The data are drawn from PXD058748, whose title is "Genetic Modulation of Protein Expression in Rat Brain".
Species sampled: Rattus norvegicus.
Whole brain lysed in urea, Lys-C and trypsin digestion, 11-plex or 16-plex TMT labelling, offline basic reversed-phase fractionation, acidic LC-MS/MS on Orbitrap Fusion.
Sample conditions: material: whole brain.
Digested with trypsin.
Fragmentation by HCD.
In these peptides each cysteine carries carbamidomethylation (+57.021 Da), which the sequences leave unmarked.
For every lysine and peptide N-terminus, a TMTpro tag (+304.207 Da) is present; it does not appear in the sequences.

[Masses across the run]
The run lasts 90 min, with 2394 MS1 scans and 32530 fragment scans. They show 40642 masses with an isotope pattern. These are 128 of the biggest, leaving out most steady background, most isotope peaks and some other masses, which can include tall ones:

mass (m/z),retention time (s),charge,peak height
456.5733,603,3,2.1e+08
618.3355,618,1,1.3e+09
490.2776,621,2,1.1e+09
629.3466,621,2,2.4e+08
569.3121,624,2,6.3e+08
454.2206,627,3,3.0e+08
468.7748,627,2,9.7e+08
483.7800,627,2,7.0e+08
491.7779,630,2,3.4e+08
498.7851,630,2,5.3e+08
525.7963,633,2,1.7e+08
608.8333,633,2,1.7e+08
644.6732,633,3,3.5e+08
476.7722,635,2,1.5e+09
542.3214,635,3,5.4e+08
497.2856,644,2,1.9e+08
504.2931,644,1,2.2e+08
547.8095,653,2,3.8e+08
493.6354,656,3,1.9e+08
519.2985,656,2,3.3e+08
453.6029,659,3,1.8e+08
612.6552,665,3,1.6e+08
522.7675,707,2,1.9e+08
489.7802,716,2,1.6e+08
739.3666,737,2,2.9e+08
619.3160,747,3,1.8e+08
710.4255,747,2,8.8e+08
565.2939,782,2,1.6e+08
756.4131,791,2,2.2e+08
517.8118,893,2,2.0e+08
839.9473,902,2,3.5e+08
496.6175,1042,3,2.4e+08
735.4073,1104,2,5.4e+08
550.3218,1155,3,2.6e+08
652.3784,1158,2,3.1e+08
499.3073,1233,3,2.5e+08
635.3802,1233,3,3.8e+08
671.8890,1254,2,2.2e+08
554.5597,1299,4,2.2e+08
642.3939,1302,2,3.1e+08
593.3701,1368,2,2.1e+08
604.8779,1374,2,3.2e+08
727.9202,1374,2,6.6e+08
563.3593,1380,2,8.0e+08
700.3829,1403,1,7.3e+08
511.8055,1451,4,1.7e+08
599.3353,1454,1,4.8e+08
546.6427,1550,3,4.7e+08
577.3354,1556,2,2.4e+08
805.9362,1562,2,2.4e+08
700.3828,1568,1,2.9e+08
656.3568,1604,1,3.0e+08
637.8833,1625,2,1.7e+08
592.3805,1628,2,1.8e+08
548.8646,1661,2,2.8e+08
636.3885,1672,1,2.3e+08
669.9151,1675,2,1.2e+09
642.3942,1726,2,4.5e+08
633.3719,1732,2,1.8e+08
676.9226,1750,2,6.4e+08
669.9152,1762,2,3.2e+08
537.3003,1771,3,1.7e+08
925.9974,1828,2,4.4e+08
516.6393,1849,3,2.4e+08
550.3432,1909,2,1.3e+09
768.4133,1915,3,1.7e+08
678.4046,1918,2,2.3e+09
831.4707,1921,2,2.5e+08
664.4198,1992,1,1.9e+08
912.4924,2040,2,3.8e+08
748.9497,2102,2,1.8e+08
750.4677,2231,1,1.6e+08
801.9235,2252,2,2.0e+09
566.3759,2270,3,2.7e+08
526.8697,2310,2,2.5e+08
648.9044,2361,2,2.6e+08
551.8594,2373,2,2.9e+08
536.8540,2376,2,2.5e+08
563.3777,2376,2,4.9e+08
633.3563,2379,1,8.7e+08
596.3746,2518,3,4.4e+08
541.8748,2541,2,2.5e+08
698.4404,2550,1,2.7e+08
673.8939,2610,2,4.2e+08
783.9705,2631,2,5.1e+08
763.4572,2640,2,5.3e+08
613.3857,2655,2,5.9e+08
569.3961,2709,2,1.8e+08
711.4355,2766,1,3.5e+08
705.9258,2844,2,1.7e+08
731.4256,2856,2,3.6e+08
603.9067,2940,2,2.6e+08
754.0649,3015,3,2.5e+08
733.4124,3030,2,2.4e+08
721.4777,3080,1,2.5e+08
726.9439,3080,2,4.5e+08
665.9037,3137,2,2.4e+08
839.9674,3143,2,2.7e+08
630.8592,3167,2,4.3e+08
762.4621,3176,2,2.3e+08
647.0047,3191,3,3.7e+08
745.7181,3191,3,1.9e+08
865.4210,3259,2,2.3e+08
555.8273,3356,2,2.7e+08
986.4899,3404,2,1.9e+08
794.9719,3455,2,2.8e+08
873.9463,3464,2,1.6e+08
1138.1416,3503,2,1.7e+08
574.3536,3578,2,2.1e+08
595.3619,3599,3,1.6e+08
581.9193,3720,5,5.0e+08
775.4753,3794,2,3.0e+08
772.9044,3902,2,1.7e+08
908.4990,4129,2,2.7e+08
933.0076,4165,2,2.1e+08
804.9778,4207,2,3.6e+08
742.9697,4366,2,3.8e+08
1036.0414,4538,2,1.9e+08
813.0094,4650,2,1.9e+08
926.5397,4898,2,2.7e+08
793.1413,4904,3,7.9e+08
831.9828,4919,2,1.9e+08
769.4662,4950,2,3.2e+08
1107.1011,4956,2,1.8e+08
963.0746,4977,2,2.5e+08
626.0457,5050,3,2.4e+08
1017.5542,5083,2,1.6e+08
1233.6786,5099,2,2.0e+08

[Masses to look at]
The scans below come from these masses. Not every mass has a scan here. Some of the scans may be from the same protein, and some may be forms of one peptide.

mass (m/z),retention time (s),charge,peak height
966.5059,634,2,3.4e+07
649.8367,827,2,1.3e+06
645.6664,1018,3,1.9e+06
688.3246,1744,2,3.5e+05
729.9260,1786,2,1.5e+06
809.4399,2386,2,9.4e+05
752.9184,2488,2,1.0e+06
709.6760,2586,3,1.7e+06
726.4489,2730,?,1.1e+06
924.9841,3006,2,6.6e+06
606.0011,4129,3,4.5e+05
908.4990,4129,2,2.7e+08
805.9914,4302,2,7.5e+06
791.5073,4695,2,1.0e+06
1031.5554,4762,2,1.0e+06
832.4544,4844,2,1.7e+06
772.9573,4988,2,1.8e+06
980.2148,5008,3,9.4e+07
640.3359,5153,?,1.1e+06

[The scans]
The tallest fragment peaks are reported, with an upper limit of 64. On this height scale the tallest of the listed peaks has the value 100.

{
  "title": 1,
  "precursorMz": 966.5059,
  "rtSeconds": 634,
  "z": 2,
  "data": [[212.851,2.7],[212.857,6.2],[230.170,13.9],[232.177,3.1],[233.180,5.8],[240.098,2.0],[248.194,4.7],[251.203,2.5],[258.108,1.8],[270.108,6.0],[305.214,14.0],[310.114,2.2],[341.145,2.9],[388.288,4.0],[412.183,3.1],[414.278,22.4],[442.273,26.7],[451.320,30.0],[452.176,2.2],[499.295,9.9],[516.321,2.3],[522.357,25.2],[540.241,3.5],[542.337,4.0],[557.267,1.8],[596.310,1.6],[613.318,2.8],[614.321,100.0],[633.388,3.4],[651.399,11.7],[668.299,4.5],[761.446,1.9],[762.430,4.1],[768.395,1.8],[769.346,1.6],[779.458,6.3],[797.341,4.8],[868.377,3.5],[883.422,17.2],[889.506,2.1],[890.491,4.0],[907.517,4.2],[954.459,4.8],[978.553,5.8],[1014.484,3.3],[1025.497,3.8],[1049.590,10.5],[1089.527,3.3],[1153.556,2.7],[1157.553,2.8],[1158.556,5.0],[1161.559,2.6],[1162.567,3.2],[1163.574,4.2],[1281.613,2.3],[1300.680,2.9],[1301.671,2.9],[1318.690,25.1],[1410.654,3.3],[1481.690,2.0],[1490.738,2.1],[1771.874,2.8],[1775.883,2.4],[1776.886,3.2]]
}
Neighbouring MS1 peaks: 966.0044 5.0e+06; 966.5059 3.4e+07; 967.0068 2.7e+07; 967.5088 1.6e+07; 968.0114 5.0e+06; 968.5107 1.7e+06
Fragment annotation:
m/z 451.320: y1 +K
m/z 522.357: y2 +A
m/z 651.399: y3 +E
m/z 779.458: y4 +Q
m/z 907.517: y5 +Q
m/z 978.553: y6 +A
m/z 1049.590: y7 +A
m/z 1318.690: y10 +PGD
m/z 1490.738: y12 +GD
m/z 442.273: b1 +H
m/z 499.295: b2 +G
m/z 614.321: b3 +D
m/z 768.395: b5 +PG
m/z 883.422: b6 +D
m/z 954.459: b7 +A
m/z 1025.497: b8 +A
m/z 1153.556: b9 +Q
m/z 1281.613: b10 +Q
m/z 1410.654: b11 +E
m/z 1481.690: b12 +A
m/z 633.388: y3-H2O
m/z 761.446: y4-H2O
m/z 762.430: y4-NH3
m/z 889.506: y5-H2O
m/z 890.491: y5-NH3
m/z 1300.680: y10-H2O
m/z 1301.671: y10-NH3
m/z 596.310: b3-H2O
m/z 414.278: a1
m/z 240.098: int. QE-H2O
m/z 258.108: int. QE
m/z 270.108: int. GDP
m/z 341.145: int. PGDA
m/z 412.183: int. PGDAA
m/z 540.241: int. PGDAAQ
m/z 305.214: cleaved tag
Top hit: HGDPGDAAQQEAK (very high)

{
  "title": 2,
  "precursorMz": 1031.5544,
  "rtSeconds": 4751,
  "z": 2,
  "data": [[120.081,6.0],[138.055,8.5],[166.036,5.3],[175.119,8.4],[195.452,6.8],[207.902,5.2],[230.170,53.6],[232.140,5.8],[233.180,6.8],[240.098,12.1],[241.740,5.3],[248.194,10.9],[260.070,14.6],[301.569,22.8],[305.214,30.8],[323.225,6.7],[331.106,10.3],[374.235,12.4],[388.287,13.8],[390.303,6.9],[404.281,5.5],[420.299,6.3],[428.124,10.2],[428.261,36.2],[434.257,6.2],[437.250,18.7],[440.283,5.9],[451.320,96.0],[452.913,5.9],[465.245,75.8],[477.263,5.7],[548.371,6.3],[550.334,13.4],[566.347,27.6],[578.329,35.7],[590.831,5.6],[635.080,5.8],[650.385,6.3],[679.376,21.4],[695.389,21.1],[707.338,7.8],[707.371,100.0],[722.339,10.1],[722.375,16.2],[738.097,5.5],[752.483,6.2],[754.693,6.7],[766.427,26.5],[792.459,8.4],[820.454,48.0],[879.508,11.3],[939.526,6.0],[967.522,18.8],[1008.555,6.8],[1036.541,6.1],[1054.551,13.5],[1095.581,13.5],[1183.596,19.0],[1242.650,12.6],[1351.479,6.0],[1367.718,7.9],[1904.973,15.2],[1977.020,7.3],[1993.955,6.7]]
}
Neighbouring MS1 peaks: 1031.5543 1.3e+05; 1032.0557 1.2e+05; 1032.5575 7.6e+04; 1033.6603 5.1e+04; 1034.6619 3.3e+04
Fragment annotation:
m/z 451.320: y1 +K
m/z 566.347: y2 +D
m/z 695.389: y3 +E
m/z 766.427: y4 +A
m/z 879.508: y5 +L
m/z 1008.555: y6 +E
m/z 1095.581: y7 +S
m/z 1242.650: y8 +F
m/z 465.245: b1 +C
m/z 578.329: b2 +L
m/z 707.371: b3 +E
m/z 820.454: b4 +L
m/z 967.522: b5 +F
m/z 1054.551: b6 +S
m/z 1183.596: b7 +E
m/z 1367.718: b9 +LA
m/z 1036.541: b6-H2O
m/z 437.250: a1
m/z 550.334: a2
m/z 679.376: a3
m/z 792.459: a4
m/z 939.526: a5
m/z 120.081: F immonium
m/z 305.214: cleaved tag
Top hit: CLELFSELAEDK (very high)

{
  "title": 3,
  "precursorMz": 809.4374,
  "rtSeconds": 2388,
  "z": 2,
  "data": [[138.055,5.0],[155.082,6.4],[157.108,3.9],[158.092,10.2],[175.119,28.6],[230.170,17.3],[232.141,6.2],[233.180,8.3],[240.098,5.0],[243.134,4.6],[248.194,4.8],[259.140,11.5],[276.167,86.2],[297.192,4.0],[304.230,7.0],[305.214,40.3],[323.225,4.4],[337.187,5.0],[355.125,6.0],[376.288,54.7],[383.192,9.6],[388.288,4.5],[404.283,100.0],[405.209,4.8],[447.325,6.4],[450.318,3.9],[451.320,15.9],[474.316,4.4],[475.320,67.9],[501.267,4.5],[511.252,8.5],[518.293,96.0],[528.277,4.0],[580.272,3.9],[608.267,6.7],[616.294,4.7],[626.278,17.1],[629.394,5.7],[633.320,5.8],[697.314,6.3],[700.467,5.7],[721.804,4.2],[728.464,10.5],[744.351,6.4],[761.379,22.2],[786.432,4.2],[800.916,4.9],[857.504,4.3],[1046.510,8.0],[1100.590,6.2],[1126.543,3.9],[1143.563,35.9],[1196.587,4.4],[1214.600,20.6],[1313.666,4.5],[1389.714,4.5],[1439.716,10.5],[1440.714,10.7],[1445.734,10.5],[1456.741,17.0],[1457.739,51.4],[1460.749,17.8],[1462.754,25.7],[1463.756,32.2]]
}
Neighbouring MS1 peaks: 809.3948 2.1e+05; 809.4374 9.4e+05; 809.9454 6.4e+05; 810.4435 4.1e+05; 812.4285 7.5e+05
Fragment annotation:
m/z 175.119: y1 +R
m/z 276.167: y2 +T
m/z 405.209: y3 +E
m/z 518.293: y4 +L
m/z 633.320: y5 +D
m/z 761.379: y6 +Q
m/z 1046.510: y9 +GVE
m/z 1143.563: y10 +P
m/z 1214.600: y11 +A
m/z 404.283: b1 +V
m/z 475.320: b2 +A
m/z 629.394: b4 +PG
m/z 728.464: b5 +V
m/z 857.504: b6 +E
m/z 1100.590: b8 +QD
m/z 157.108: y1-H2O
m/z 158.092: y1-NH3
m/z 259.140: y2-NH3
m/z 501.267: y4-NH3
m/z 616.294: y5-NH3
m/z 744.351: y6-NH3
m/z 1126.543: y10-NH3
m/z 1196.587: y11-H2O
m/z 376.288: a1
m/z 447.325: a2
m/z 700.467: a5
m/z 155.082: int. PG
m/z 243.134: int. LE
m/z 383.192: int. PGVE
m/z 511.252: int. PGVEQ
m/z 626.278: int. PGVEQD
m/z 305.214: cleaved tag
Top hit: VAPGVEQDLETR (high)

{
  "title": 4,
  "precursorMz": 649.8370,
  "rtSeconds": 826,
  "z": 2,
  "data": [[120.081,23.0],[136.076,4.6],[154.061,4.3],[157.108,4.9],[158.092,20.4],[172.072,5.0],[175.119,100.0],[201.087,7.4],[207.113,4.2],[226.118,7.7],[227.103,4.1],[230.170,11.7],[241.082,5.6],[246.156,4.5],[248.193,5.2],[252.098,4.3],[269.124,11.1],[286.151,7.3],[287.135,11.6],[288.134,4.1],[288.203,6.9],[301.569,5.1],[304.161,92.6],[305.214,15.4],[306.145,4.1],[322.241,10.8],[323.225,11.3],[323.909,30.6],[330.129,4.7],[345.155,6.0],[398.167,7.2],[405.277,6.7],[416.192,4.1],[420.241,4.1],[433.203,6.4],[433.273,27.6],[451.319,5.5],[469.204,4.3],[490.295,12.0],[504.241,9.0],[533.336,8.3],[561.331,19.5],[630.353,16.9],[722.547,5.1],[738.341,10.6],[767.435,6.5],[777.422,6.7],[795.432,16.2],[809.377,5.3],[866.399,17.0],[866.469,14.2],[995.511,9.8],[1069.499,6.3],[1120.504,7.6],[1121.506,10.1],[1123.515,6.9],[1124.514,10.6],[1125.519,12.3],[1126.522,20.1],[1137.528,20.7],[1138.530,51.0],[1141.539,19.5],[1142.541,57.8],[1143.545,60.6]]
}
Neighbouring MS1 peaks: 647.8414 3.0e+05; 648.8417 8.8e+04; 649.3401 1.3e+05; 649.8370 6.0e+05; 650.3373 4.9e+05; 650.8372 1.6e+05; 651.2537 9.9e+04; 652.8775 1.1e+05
Fragment annotation:
m/z 175.119: y1 +R
m/z 304.161: y2 +E
m/z 433.203: y3 +E
m/z 504.241: y4 +A
m/z 738.341: y6 +SF
m/z 809.377: y7 +A
m/z 866.399: y8 +G
m/z 433.273: b1 +Q
m/z 490.295: b2 +G
m/z 561.331: b3 +A
m/z 795.432: b5 +SF
m/z 866.469: b6 +A
m/z 995.511: b7 +E
m/z 157.108: y1-H2O
m/z 158.092: y1-NH3
m/z 286.151: y2-H2O
m/z 287.135: y2-NH3
m/z 630.353: b4-H2O
m/z 777.422: b5-H2O
m/z 405.277: a1
m/z 533.336: a3
m/z 767.435: a5
m/z 201.087: int. AE
m/z 288.134: int. ASF-H2O
m/z 306.145: int. ASF
m/z 330.129: int. AEE
m/z 120.081: F immonium
m/z 305.214: cleaved tag
Top hit: QGASFAEER (very high)

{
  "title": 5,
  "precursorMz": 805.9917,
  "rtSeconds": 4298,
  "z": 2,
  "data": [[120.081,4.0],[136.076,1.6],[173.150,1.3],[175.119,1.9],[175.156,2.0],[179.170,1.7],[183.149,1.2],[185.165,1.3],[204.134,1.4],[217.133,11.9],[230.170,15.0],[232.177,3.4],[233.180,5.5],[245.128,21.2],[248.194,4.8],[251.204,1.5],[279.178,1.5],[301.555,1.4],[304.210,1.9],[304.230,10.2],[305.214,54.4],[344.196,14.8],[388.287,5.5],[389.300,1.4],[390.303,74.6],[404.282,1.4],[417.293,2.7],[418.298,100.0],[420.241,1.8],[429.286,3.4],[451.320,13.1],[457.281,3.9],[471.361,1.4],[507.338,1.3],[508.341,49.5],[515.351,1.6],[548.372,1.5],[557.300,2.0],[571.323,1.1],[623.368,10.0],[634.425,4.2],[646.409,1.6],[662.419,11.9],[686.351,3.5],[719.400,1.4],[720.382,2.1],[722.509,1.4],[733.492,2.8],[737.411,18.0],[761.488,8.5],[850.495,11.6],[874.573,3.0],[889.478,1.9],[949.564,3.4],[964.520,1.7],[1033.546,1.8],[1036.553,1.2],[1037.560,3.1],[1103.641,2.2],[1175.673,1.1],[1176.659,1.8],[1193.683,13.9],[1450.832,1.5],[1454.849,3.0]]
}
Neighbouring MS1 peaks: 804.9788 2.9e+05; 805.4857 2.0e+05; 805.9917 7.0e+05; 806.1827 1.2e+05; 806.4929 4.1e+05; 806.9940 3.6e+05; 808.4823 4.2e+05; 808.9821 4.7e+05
Fragment annotation:
m/z 451.320: y1 +K
m/z 508.341: y2 +G
m/z 623.368: y3 +D
m/z 737.411: y4 +N
m/z 850.495: y5 +I
m/z 949.564: y6 +V
m/z 1193.683: y8 +PF
m/z 418.298: b1 +L
m/z 515.351: b2 +P
m/z 662.419: b3 +F
m/z 761.488: b4 +V
m/z 874.573: b5 +I
m/z 1103.641: b7 +ND
m/z 719.400: y4-H2O
m/z 720.382: y4-NH3
m/z 1175.673: y8-H2O
m/z 1176.659: y8-NH3
m/z 390.303: a1
m/z 634.425: a3
m/z 733.492: a4
m/z 217.133: int. PF-CO
m/z 245.128: int. PF
m/z 344.196: int. PFV
m/z 457.281: int. PFVI
m/z 571.323: int. PFVIN
m/z 686.351: int. PFVIND
m/z 120.081: F immonium
m/z 305.214: cleaved tag
Top hit: LPFVINDGK (very high)

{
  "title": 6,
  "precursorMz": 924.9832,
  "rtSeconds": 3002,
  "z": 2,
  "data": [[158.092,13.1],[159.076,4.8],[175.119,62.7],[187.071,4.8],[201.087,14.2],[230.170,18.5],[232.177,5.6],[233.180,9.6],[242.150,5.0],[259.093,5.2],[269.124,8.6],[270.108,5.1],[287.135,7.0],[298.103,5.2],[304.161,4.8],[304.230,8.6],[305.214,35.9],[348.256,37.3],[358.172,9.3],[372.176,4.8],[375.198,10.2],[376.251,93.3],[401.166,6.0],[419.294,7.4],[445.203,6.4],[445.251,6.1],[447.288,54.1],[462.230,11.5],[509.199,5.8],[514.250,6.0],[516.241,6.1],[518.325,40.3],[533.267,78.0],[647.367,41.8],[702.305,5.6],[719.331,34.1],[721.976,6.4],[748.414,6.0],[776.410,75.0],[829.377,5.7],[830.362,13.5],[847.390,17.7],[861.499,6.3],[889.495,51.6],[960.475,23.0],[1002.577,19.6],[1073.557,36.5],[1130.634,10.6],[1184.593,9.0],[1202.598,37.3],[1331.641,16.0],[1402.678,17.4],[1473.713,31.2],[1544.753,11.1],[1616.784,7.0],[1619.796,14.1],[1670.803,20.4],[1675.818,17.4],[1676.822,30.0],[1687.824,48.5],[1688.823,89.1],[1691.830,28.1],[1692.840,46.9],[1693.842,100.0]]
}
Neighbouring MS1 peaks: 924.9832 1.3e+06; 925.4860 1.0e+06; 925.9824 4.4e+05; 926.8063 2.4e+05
Fragment annotation:
m/z 175.119: y1 +R
m/z 304.161: y2 +E
m/z 375.198: y3 +A
m/z 462.230: y4 +S
m/z 533.267: y5 +A
m/z 719.331: y7 +GE
m/z 847.390: y8 +Q
m/z 960.475: y9 +L
m/z 1073.557: y10 +L
m/z 1202.598: y11 +E
m/z 1331.641: y12 +E
m/z 1402.678: y13 +A
m/z 1473.713: y14 +A
m/z 376.251: b1 +A
m/z 447.288: b2 +A
m/z 518.325: b3 +A
m/z 647.367: b4 +E
m/z 776.410: b5 +E
m/z 889.495: b6 +L
m/z 1002.577: b7 +L
m/z 1130.634: b8 +Q
m/z 158.092: y1-NH3
m/z 287.135: y2-NH3
m/z 358.172: y3-NH3
m/z 445.203: y4-NH3
m/z 516.241: y5-NH3
m/z 702.305: y7-NH3
m/z 829.377: y8-H2O
m/z 830.362: y8-NH3
m/z 1184.593: y11-H2O
m/z 348.256: a1
m/z 419.294: a2
m/z 748.414: a5
m/z 861.499: a6
m/z 159.076: int. AS
m/z 187.071: int. GE
m/z 201.087: int. AE
m/z 242.150: int. LQ
m/z 259.093: int. EE
m/z 372.176: int. EEL
m/z 401.166: int. AAEE
m/z 305.214: cleaved tag
Top hit: AAAEELLQGEASAER (very high)

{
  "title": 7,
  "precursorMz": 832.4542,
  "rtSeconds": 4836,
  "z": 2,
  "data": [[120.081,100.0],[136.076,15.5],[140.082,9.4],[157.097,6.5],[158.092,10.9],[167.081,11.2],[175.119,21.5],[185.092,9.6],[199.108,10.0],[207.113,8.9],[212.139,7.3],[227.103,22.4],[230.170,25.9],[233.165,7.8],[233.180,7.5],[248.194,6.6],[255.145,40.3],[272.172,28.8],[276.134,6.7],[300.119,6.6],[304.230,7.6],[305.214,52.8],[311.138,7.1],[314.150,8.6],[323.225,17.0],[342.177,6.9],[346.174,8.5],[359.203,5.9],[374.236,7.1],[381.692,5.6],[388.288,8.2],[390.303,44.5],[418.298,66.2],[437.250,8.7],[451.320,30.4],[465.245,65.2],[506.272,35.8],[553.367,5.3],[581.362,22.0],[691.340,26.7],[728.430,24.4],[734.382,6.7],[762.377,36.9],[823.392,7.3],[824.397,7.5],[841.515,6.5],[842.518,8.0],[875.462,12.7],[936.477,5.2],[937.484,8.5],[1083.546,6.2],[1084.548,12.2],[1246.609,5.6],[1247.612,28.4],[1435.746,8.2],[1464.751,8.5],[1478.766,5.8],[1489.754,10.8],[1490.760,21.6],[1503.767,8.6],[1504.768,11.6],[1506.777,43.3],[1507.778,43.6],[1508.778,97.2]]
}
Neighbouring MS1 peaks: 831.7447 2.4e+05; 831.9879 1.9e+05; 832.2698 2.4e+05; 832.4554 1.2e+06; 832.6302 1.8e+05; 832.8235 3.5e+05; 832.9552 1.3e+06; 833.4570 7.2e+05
Fragment annotation:
m/z 175.119: y1 +R
m/z 272.172: y2 +P
m/z 359.203: y3 +S
m/z 506.272: y4 +F
m/z 823.392: y7 +STE
m/z 936.477: y8 +L
m/z 1083.546: y9 +F
m/z 1246.609: y10 +Y
m/z 418.298: b1 +I
m/z 581.362: b2 +Y
m/z 728.430: b3 +F
m/z 841.515: b4 +L
m/z 158.092: y1-NH3
m/z 255.145: y2-NH3
m/z 342.177: y3-NH3
m/z 390.303: a1
m/z 553.367: a2
m/z 120.081: F immonium
m/z 136.076: Y immonium
m/z 305.214: cleaved tag
m/z 824.397: y7 isotope
Top hit: IYFLSTEFSPR (very high)

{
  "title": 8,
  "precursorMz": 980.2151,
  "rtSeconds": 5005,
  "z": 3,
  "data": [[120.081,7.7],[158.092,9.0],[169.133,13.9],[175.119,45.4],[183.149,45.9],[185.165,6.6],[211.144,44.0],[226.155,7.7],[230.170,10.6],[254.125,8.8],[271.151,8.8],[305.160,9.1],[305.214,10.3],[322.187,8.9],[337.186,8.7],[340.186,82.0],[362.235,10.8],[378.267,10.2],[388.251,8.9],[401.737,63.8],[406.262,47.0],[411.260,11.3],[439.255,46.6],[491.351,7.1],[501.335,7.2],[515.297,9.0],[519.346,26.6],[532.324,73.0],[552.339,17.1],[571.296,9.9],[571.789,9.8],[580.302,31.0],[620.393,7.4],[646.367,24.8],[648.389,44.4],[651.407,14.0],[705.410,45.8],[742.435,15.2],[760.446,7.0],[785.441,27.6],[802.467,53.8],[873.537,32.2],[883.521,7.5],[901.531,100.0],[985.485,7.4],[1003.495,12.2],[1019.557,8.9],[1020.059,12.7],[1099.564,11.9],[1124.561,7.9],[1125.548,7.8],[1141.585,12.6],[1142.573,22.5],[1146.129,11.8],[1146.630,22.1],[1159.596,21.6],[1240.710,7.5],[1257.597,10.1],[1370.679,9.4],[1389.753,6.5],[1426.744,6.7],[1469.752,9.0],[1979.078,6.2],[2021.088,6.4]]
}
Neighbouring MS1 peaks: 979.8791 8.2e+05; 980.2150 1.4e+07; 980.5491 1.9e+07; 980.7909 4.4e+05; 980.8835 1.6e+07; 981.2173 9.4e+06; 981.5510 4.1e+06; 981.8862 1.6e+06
Fragment annotation:
m/z 175.119: y1 +R
m/z 322.187: y2 +F
m/z 532.324: y4 +PI
m/z 401.737: y6++ +NR
m/z 1159.596: y9 +QND
m/z 580.302: y9++
m/z 1019.557: y17++
m/z 1146.129: y20++ +GPV
m/z 406.262: b1 +T
m/z 519.346: b2 +L
m/z 648.389: b3 +E
m/z 705.410: b4 +G
m/z 802.467: b5 +P
m/z 901.531: b6 +V
m/z 1240.710: b9 +PLE
m/z 158.092: y1-NH3
m/z 305.160: y2-NH3
m/z 515.297: y4-NH3
m/z 785.441: y6-NH3
m/z 1141.585: y9-H2O
m/z 1142.573: y9-NH3
m/z 571.296: y9-H2O++
m/z 571.789: y9-NH3++
m/z 1257.597: y10-NH3
m/z 1370.679: y11-NH3
m/z 1469.752: y12-NH3
m/z 2021.088: y17-NH3
m/z 501.335: b2-H2O
m/z 883.521: b6-H2O
m/z 378.267: a1
m/z 491.351: a2
m/z 620.393: a3
m/z 873.537: a6
m/z 183.149: int. PL-CO
m/z 211.144: int. PL
m/z 271.151: int. NR
m/z 340.186: int. PLE
m/z 439.255: int. VPLE
m/z 552.339: int. PLEVI
m/z 651.407: int. PLEVIV
m/z 120.081: F immonium
m/z 305.214: cleaved tag
m/z 1020.059: y17++ isotope
m/z 1146.630: y20++ isotope
Top hit: TLEGPVPLEVIVIDQNDNRPIFR (very high)

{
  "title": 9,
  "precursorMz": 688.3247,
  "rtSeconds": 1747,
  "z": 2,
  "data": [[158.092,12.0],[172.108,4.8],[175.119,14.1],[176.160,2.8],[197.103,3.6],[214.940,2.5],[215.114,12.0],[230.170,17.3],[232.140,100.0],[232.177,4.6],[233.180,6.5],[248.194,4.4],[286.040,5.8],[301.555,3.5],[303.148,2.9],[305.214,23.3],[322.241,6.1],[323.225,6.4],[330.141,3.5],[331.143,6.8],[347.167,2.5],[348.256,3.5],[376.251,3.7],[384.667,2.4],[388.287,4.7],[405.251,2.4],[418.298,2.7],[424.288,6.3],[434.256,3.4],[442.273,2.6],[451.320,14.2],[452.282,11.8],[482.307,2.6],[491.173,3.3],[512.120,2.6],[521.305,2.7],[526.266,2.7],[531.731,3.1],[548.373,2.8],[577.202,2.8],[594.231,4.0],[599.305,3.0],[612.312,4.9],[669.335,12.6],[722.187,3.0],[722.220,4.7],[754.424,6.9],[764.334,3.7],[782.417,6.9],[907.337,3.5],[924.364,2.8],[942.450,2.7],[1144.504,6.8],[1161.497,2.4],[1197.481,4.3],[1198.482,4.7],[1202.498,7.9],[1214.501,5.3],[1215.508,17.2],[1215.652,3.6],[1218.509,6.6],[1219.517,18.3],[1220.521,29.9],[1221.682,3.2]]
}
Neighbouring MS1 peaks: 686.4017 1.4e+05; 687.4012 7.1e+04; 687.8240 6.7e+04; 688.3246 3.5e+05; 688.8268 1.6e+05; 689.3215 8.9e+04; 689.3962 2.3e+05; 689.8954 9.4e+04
Fragment annotation:
m/z 175.119: y1 +R
m/z 232.140: y2 +G
m/z 347.167: y3 +D
m/z 594.231: y5 +CS
m/z 764.334: y7 +GI
m/z 924.364: y8 +C
m/z 452.282: b1 +F
m/z 612.312: b2 +C
m/z 669.335: b3 +G
m/z 782.417: b4 +I
m/z 942.450: b5 +C
m/z 1144.504: b7 +SD
m/z 158.092: y1-NH3
m/z 215.114: y2-NH3
m/z 330.141: y3-NH3
m/z 577.202: y5-NH3
m/z 907.337: y8-NH3
m/z 424.288: a1
m/z 754.424: a4
m/z 331.143: int. CGI
m/z 491.173: int. CGIC
m/z 305.214: cleaved tag
Top hit: FCGICSDGR (very high)

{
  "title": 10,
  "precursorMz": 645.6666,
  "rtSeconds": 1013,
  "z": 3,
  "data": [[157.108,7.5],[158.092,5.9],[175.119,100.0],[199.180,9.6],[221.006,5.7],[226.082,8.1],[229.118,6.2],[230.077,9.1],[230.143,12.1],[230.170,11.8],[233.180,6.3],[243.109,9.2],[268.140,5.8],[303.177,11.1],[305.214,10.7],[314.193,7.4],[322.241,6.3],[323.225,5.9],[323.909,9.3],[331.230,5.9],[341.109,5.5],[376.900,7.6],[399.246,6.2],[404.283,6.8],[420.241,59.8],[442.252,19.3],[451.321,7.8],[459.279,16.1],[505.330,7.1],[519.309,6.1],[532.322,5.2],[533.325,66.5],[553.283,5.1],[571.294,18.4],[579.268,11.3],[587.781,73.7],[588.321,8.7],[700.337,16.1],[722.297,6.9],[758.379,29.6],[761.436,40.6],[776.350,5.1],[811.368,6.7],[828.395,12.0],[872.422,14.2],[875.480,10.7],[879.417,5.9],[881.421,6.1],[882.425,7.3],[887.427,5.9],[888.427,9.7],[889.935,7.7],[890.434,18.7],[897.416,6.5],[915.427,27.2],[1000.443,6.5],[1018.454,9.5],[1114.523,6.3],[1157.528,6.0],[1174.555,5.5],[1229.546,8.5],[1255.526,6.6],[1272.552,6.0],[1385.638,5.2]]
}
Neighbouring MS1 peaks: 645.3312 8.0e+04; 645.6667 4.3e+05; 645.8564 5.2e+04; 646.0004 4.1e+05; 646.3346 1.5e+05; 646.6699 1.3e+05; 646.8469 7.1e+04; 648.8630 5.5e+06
Fragment annotation:
m/z 175.119: y1 +R
m/z 459.279: y3 +QR
m/z 230.143: y3++
m/z 588.321: y4 +E
m/z 1174.555: y9
m/z 587.781: y9++
m/z 758.379: y12++ +LLD
m/z 420.241: b1 +D
m/z 533.325: b2 +L
m/z 761.436: b4 +LD
m/z 875.480: b5 +N
m/z 157.108: y1-H2O
m/z 158.092: y1-NH3
m/z 314.193: y2-NH3
m/z 442.252: y3-NH3
m/z 571.294: y4-NH3
m/z 700.337: y5-NH3
m/z 828.395: y6-NH3
m/z 915.427: y7-NH3
m/z 1157.528: y9-NH3
m/z 579.268: y9-NH3++
m/z 1272.552: y10-NH3
m/z 1385.638: y11-NH3
m/z 872.422: b12-NH3++
m/z 505.330: a2
m/z 229.118: int. LD
m/z 230.077: int. DN
m/z 243.109: int. NQ
m/z 305.214: cleaved tag
Top hit: DLLDNQSQEEQRR (very high)

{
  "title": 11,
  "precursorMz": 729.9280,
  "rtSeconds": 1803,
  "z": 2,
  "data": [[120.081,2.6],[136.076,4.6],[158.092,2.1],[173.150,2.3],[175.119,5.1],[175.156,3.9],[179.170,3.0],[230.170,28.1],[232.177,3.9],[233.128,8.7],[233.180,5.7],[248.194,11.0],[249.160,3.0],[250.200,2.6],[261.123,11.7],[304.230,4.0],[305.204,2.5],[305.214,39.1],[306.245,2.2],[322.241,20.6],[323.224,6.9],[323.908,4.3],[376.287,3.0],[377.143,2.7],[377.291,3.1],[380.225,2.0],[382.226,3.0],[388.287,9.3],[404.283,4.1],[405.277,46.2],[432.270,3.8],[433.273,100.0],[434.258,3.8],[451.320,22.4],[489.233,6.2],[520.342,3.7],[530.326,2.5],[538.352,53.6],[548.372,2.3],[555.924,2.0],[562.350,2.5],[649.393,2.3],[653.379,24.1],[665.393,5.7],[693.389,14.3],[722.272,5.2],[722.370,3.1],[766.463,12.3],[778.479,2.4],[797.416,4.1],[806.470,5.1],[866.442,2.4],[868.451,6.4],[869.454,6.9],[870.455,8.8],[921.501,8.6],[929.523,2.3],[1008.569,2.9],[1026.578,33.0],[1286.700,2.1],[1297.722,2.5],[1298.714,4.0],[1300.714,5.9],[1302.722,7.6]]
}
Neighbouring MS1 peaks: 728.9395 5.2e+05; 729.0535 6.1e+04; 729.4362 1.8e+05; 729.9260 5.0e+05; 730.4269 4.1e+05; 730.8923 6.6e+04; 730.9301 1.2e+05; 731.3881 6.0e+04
Fragment annotation:
m/z 451.320: y1 +K
m/z 538.352: y2 +S
m/z 653.379: y3 +D
m/z 766.463: y4 +I
m/z 929.523: y5 +Y
m/z 1026.578: y6 +P
m/z 433.273: b1 +Q
m/z 530.326: b2 +P
m/z 693.389: b3 +Y
m/z 806.470: b4 +I
m/z 921.501: b5 +D
m/z 520.342: y2-H2O
m/z 1008.569: y6-H2O
m/z 405.277: a1
m/z 665.393: a3
m/z 778.479: a4
m/z 233.128: int. PY-CO
m/z 261.123: int. PY
m/z 489.233: int. PYID
m/z 136.076: Y immonium
m/z 305.214: cleaved tag
Top hit: QPYIDSK (very high)

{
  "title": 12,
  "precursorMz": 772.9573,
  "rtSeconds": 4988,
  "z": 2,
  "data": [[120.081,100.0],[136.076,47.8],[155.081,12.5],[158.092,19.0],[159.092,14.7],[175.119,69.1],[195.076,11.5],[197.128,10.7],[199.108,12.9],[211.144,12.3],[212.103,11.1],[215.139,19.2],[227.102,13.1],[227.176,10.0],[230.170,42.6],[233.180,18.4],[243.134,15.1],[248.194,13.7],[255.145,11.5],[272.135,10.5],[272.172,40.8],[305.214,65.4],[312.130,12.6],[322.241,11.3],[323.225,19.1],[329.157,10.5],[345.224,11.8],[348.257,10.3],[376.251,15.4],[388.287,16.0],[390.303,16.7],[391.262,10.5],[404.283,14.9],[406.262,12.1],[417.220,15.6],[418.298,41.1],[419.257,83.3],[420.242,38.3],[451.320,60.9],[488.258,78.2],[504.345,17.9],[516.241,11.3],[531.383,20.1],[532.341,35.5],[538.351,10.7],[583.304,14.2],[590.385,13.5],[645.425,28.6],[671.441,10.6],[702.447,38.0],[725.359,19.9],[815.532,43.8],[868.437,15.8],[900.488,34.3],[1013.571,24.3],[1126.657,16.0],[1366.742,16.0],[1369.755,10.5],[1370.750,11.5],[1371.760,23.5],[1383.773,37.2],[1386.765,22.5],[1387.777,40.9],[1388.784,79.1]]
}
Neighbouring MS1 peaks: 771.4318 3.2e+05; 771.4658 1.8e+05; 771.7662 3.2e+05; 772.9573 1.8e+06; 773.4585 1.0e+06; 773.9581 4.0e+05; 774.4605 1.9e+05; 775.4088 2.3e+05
Fragment annotation:
m/z 175.119: y1 +R
m/z 417.220: y4 +AGN
m/z 488.258: y5 +A
m/z 900.488: y9
m/z 1013.571: y10 +L
m/z 1126.657: y11 +L
m/z 419.257: b1 +N
m/z 532.341: b2 +L
m/z 645.425: b3 +L
m/z 702.447: b4 +G
m/z 815.532: b5 +L
m/z 158.092: y1-NH3
m/z 272.135: y2-NH3
m/z 329.157: y3-NH3
m/z 391.262: a1
m/z 504.345: a2
m/z 305.214: cleaved tag
Top hit: NLLGLLEAAGNR (very high)

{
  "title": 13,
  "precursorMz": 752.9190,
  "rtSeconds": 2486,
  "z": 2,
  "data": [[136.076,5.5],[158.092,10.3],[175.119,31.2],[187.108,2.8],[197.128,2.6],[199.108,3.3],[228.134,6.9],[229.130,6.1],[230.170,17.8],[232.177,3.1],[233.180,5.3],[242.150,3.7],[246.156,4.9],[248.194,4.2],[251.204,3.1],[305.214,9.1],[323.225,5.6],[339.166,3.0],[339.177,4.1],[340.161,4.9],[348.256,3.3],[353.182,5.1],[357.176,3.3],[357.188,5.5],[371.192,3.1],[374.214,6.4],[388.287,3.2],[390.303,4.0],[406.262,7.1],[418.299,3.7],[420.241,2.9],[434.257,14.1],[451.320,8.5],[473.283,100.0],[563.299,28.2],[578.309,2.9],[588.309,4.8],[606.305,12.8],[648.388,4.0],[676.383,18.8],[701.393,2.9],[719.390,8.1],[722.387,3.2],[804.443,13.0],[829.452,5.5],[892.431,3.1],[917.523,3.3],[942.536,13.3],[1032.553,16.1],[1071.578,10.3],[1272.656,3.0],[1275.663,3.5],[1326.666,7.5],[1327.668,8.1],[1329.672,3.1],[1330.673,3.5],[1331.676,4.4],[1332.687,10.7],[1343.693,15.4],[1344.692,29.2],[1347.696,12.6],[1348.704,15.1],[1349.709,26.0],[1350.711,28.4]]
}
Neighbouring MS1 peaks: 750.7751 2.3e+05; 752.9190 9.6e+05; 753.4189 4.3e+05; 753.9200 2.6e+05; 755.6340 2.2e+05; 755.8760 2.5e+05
Fragment annotation:
m/z 175.119: y1 +R
m/z 246.156: y2 +A
m/z 374.214: y3 +Q
m/z 473.283: y4 +V
m/z 588.309: y5 +D
m/z 701.393: y6 +L
m/z 829.452: y7 +Q
m/z 942.536: y8 +I
m/z 1071.578: y9 +E
m/z 434.257: b1 +E
m/z 563.299: b2 +E
m/z 676.383: b3 +I
m/z 804.443: b4 +Q
m/z 917.523: b5 +L
m/z 1032.553: b6 +D
m/z 158.092: y1-NH3
m/z 229.130: y2-NH3
m/z 357.188: y3-NH3
m/z 406.262: a1
m/z 648.388: a3
m/z 228.134: int. VQ
m/z 242.150: int. IQ
m/z 353.182: int. EIQ-H2O
m/z 357.176: int. QLD
m/z 371.192: int. EIQ
m/z 305.214: cleaved tag
Top hit: EEIQLDVQAR (very high)

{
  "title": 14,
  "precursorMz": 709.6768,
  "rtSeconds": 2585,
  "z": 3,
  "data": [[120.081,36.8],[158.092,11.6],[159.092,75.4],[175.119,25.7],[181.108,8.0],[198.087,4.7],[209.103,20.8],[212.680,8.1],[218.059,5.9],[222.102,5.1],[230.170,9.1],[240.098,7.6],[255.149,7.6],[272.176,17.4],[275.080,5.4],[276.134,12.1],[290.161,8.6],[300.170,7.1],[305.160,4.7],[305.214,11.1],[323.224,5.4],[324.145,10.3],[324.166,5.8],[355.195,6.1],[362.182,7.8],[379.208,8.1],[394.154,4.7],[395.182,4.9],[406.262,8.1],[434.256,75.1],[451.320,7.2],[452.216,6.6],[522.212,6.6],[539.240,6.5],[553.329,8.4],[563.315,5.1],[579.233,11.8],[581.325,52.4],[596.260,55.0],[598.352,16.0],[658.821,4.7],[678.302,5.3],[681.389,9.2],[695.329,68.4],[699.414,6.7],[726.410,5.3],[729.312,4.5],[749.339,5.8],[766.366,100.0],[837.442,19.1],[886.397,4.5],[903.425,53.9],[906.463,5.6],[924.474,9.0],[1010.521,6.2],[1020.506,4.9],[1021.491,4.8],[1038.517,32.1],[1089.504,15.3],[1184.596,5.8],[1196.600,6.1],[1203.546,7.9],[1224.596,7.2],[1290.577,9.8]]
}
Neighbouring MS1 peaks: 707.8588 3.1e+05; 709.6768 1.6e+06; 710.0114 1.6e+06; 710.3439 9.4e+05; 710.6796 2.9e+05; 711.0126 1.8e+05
Fragment annotation:
m/z 175.119: y1 +R
m/z 379.208: y3 +GF
m/z 539.240: y4 +C
m/z 596.260: y5 +G
m/z 695.329: y6 +V
m/z 766.366: y7 +A
m/z 903.425: y8 +H
m/z 452.216: y8++
m/z 1089.504: y9 +W
m/z 1203.546: y10 +N
m/z 1290.577: y11 +S
m/z 434.256: b1 +E
m/z 581.325: b2 +F
m/z 837.442: b4 +QQ
m/z 924.474: b5 +S
m/z 1038.517: b6 +N
m/z 1224.596: b7 +W
m/z 158.092: y1-NH3
m/z 305.160: y2-NH3
m/z 362.182: y3-NH3
m/z 522.212: y4-NH3
m/z 579.233: y5-NH3
m/z 678.302: y6-NH3
m/z 749.339: y7-NH3
m/z 886.397: y8-NH3
m/z 563.315: b2-H2O
m/z 906.463: b5-H2O
m/z 1020.506: b6-H2O
m/z 1021.491: b6-NH3
m/z 406.262: a1
m/z 553.329: a2
m/z 681.389: a3
m/z 1010.521: a6
m/z 1196.600: a7
m/z 181.108: int. HA-CO
m/z 209.103: int. HA
m/z 218.059: int. GC
m/z 275.080: int. GCG
m/z 276.134: int. FQ
m/z 324.145: int. WH
m/z 395.182: int. WHA
m/z 120.081: F immonium
m/z 159.092: W immonium
m/z 305.214: cleaved tag
Top hit: EFQQSNWHAVGCGFR (very high)

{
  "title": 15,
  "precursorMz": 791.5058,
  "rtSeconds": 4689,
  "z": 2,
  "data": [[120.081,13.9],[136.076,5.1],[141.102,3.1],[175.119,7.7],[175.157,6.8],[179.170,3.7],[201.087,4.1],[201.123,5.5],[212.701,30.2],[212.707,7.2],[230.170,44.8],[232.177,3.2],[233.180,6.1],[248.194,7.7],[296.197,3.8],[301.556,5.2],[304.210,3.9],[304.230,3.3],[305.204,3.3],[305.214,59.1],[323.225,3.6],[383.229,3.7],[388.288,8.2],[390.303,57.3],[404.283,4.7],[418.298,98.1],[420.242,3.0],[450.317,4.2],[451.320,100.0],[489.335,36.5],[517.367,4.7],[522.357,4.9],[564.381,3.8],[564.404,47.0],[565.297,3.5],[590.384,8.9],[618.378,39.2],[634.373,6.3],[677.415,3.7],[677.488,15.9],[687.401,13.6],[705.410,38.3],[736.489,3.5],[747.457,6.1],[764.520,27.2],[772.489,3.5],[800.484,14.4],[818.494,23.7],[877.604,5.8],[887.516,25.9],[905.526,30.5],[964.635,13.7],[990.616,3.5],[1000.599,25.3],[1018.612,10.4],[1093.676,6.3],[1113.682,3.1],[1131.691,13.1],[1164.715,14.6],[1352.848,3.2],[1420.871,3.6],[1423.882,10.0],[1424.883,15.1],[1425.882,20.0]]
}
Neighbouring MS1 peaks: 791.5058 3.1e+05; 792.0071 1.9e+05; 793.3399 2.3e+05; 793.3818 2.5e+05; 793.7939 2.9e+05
Fragment annotation:
m/z 451.320: y1 +K
m/z 564.404: y2 +L
m/z 677.488: y3 +L
m/z 764.520: y4 +S
m/z 877.604: y5 +L
m/z 964.635: y6 +S
m/z 1093.676: y7 +E
m/z 1164.715: y8 +A
m/z 418.298: b1 +I
m/z 489.335: b2 +A
m/z 618.378: b3 +E
m/z 705.410: b4 +S
m/z 818.494: b5 +L
m/z 905.526: b6 +S
m/z 1018.612: b7 +L
m/z 1131.691: b8 +L
m/z 687.401: b4-H2O
m/z 800.484: b5-H2O
m/z 887.516: b6-H2O
m/z 1000.599: b7-H2O
m/z 1113.682: b8-H2O
m/z 390.303: a1
m/z 590.384: a3
m/z 677.415: a4
m/z 990.616: a7
m/z 201.087: int. AE
m/z 201.123: int. SL
m/z 305.214: cleaved tag
Top hit: IAESLSLLK (very high)

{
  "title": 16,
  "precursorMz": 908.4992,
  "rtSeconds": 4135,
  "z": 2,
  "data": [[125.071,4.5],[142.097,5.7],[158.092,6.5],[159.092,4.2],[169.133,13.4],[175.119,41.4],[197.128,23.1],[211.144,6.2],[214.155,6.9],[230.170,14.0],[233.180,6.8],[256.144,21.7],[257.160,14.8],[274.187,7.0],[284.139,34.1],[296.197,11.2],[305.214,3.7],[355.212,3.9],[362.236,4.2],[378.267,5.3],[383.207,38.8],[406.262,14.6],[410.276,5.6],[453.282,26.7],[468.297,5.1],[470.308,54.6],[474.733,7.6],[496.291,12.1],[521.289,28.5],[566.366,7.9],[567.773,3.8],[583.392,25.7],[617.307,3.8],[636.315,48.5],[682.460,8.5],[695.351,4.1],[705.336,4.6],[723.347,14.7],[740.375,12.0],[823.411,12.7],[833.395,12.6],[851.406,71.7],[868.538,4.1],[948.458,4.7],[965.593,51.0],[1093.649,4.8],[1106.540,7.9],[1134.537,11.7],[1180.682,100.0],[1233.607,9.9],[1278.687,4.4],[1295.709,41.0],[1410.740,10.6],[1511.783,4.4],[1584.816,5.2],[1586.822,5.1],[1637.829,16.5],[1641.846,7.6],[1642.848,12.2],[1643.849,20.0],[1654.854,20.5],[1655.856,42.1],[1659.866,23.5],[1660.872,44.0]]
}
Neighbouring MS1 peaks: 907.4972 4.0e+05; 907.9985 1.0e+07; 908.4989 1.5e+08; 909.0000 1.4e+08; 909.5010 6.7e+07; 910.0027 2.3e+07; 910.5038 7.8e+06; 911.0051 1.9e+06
Fragment annotation:
m/z 175.119: y1 +R
m/z 274.187: y2 +V
m/z 470.308: y4 +PV
m/z 583.392: y5 +L
m/z 682.460: y6 +V
m/z 868.538: y7 +W
m/z 965.593: y8 +P
m/z 1093.649: y9 +Q
m/z 1180.682: y10 +S
m/z 1295.709: y11 +D
m/z 1410.740: y12 +D
m/z 406.262: b1 +T
m/z 521.289: b2 +D
m/z 636.315: b3 +D
m/z 723.347: b4 +S
m/z 851.406: b5 +Q
m/z 948.458: b6 +P
m/z 1134.537: b7 +W
m/z 1233.607: b8 +V
m/z 158.092: y1-NH3
m/z 257.160: y2-NH3
m/z 453.282: y4-NH3
m/z 566.366: y5-NH3
m/z 1278.687: y11-NH3
m/z 705.336: b4-H2O
m/z 833.395: b5-H2O
m/z 378.267: a1
m/z 695.351: a4
m/z 823.411: a5
m/z 1106.540: a7
m/z 169.133: int. PV-CO
m/z 197.128: int. PV
m/z 211.144: int. LP
m/z 256.144: int. PW-CO
m/z 284.139: int. PW
m/z 296.197: int. PVV
m/z 383.207: int. PWV
m/z 496.291: int. PWVL
m/z 159.092: W immonium
m/z 305.214: cleaved tag
Top hit: TDDSQPWVLPVVR (very high)

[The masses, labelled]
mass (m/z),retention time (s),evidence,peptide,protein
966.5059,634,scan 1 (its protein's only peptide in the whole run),HGDPGDAAQQEAK,Programmed cell death protein 5 (A6JAC4) (rests on one peptide)
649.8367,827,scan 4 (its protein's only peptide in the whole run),QGASFAEER,Lzts3 (rests on one peptide)
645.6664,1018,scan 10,DLLDNQSQEEQRR,Eif4g3
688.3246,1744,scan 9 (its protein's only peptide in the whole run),FCGICSDGR,Ccn3 (rests on one peptide)
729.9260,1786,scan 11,QPYIDSK,Dpp10
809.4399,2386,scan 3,VAPGVEQDLETR,Homer3
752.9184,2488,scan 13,EEIQLDVQAR,C4
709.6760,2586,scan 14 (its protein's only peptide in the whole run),EFQQSNWHAVGCGFR,Mat2b (rests on one peptide)
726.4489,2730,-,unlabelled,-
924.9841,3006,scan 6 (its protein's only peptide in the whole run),AAAEELLQGEASAER,Tbcc (rests on one peptide)
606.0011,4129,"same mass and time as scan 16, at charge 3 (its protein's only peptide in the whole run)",TDDSQPWVLPVVR,Got1 (rests on one peptide)
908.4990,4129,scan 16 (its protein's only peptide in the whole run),TDDSQPWVLPVVR,Got1 (rests on one peptide)
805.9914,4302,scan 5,LPFVINDGK,Nptx1
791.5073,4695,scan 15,IAESLSLLK,Opa1
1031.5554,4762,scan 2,CLELFSELAEDK,Hsp90ab1
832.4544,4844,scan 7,IYFLSTEFSPR,Dpp10
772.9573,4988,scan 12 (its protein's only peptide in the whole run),NLLGLLEAAGNR,Grp (rests on one peptide)
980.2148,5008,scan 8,TLEGPVPLEVIVIDQNDNRPIFR,Cdh13
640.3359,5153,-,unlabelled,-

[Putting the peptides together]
- Scans 7 and 11: 2 peptides of Inactive dipeptidyl peptidase 10 (Dpp10, Q6Q629). These scans cover residues 438-448 and 637-643 of its 796 residues.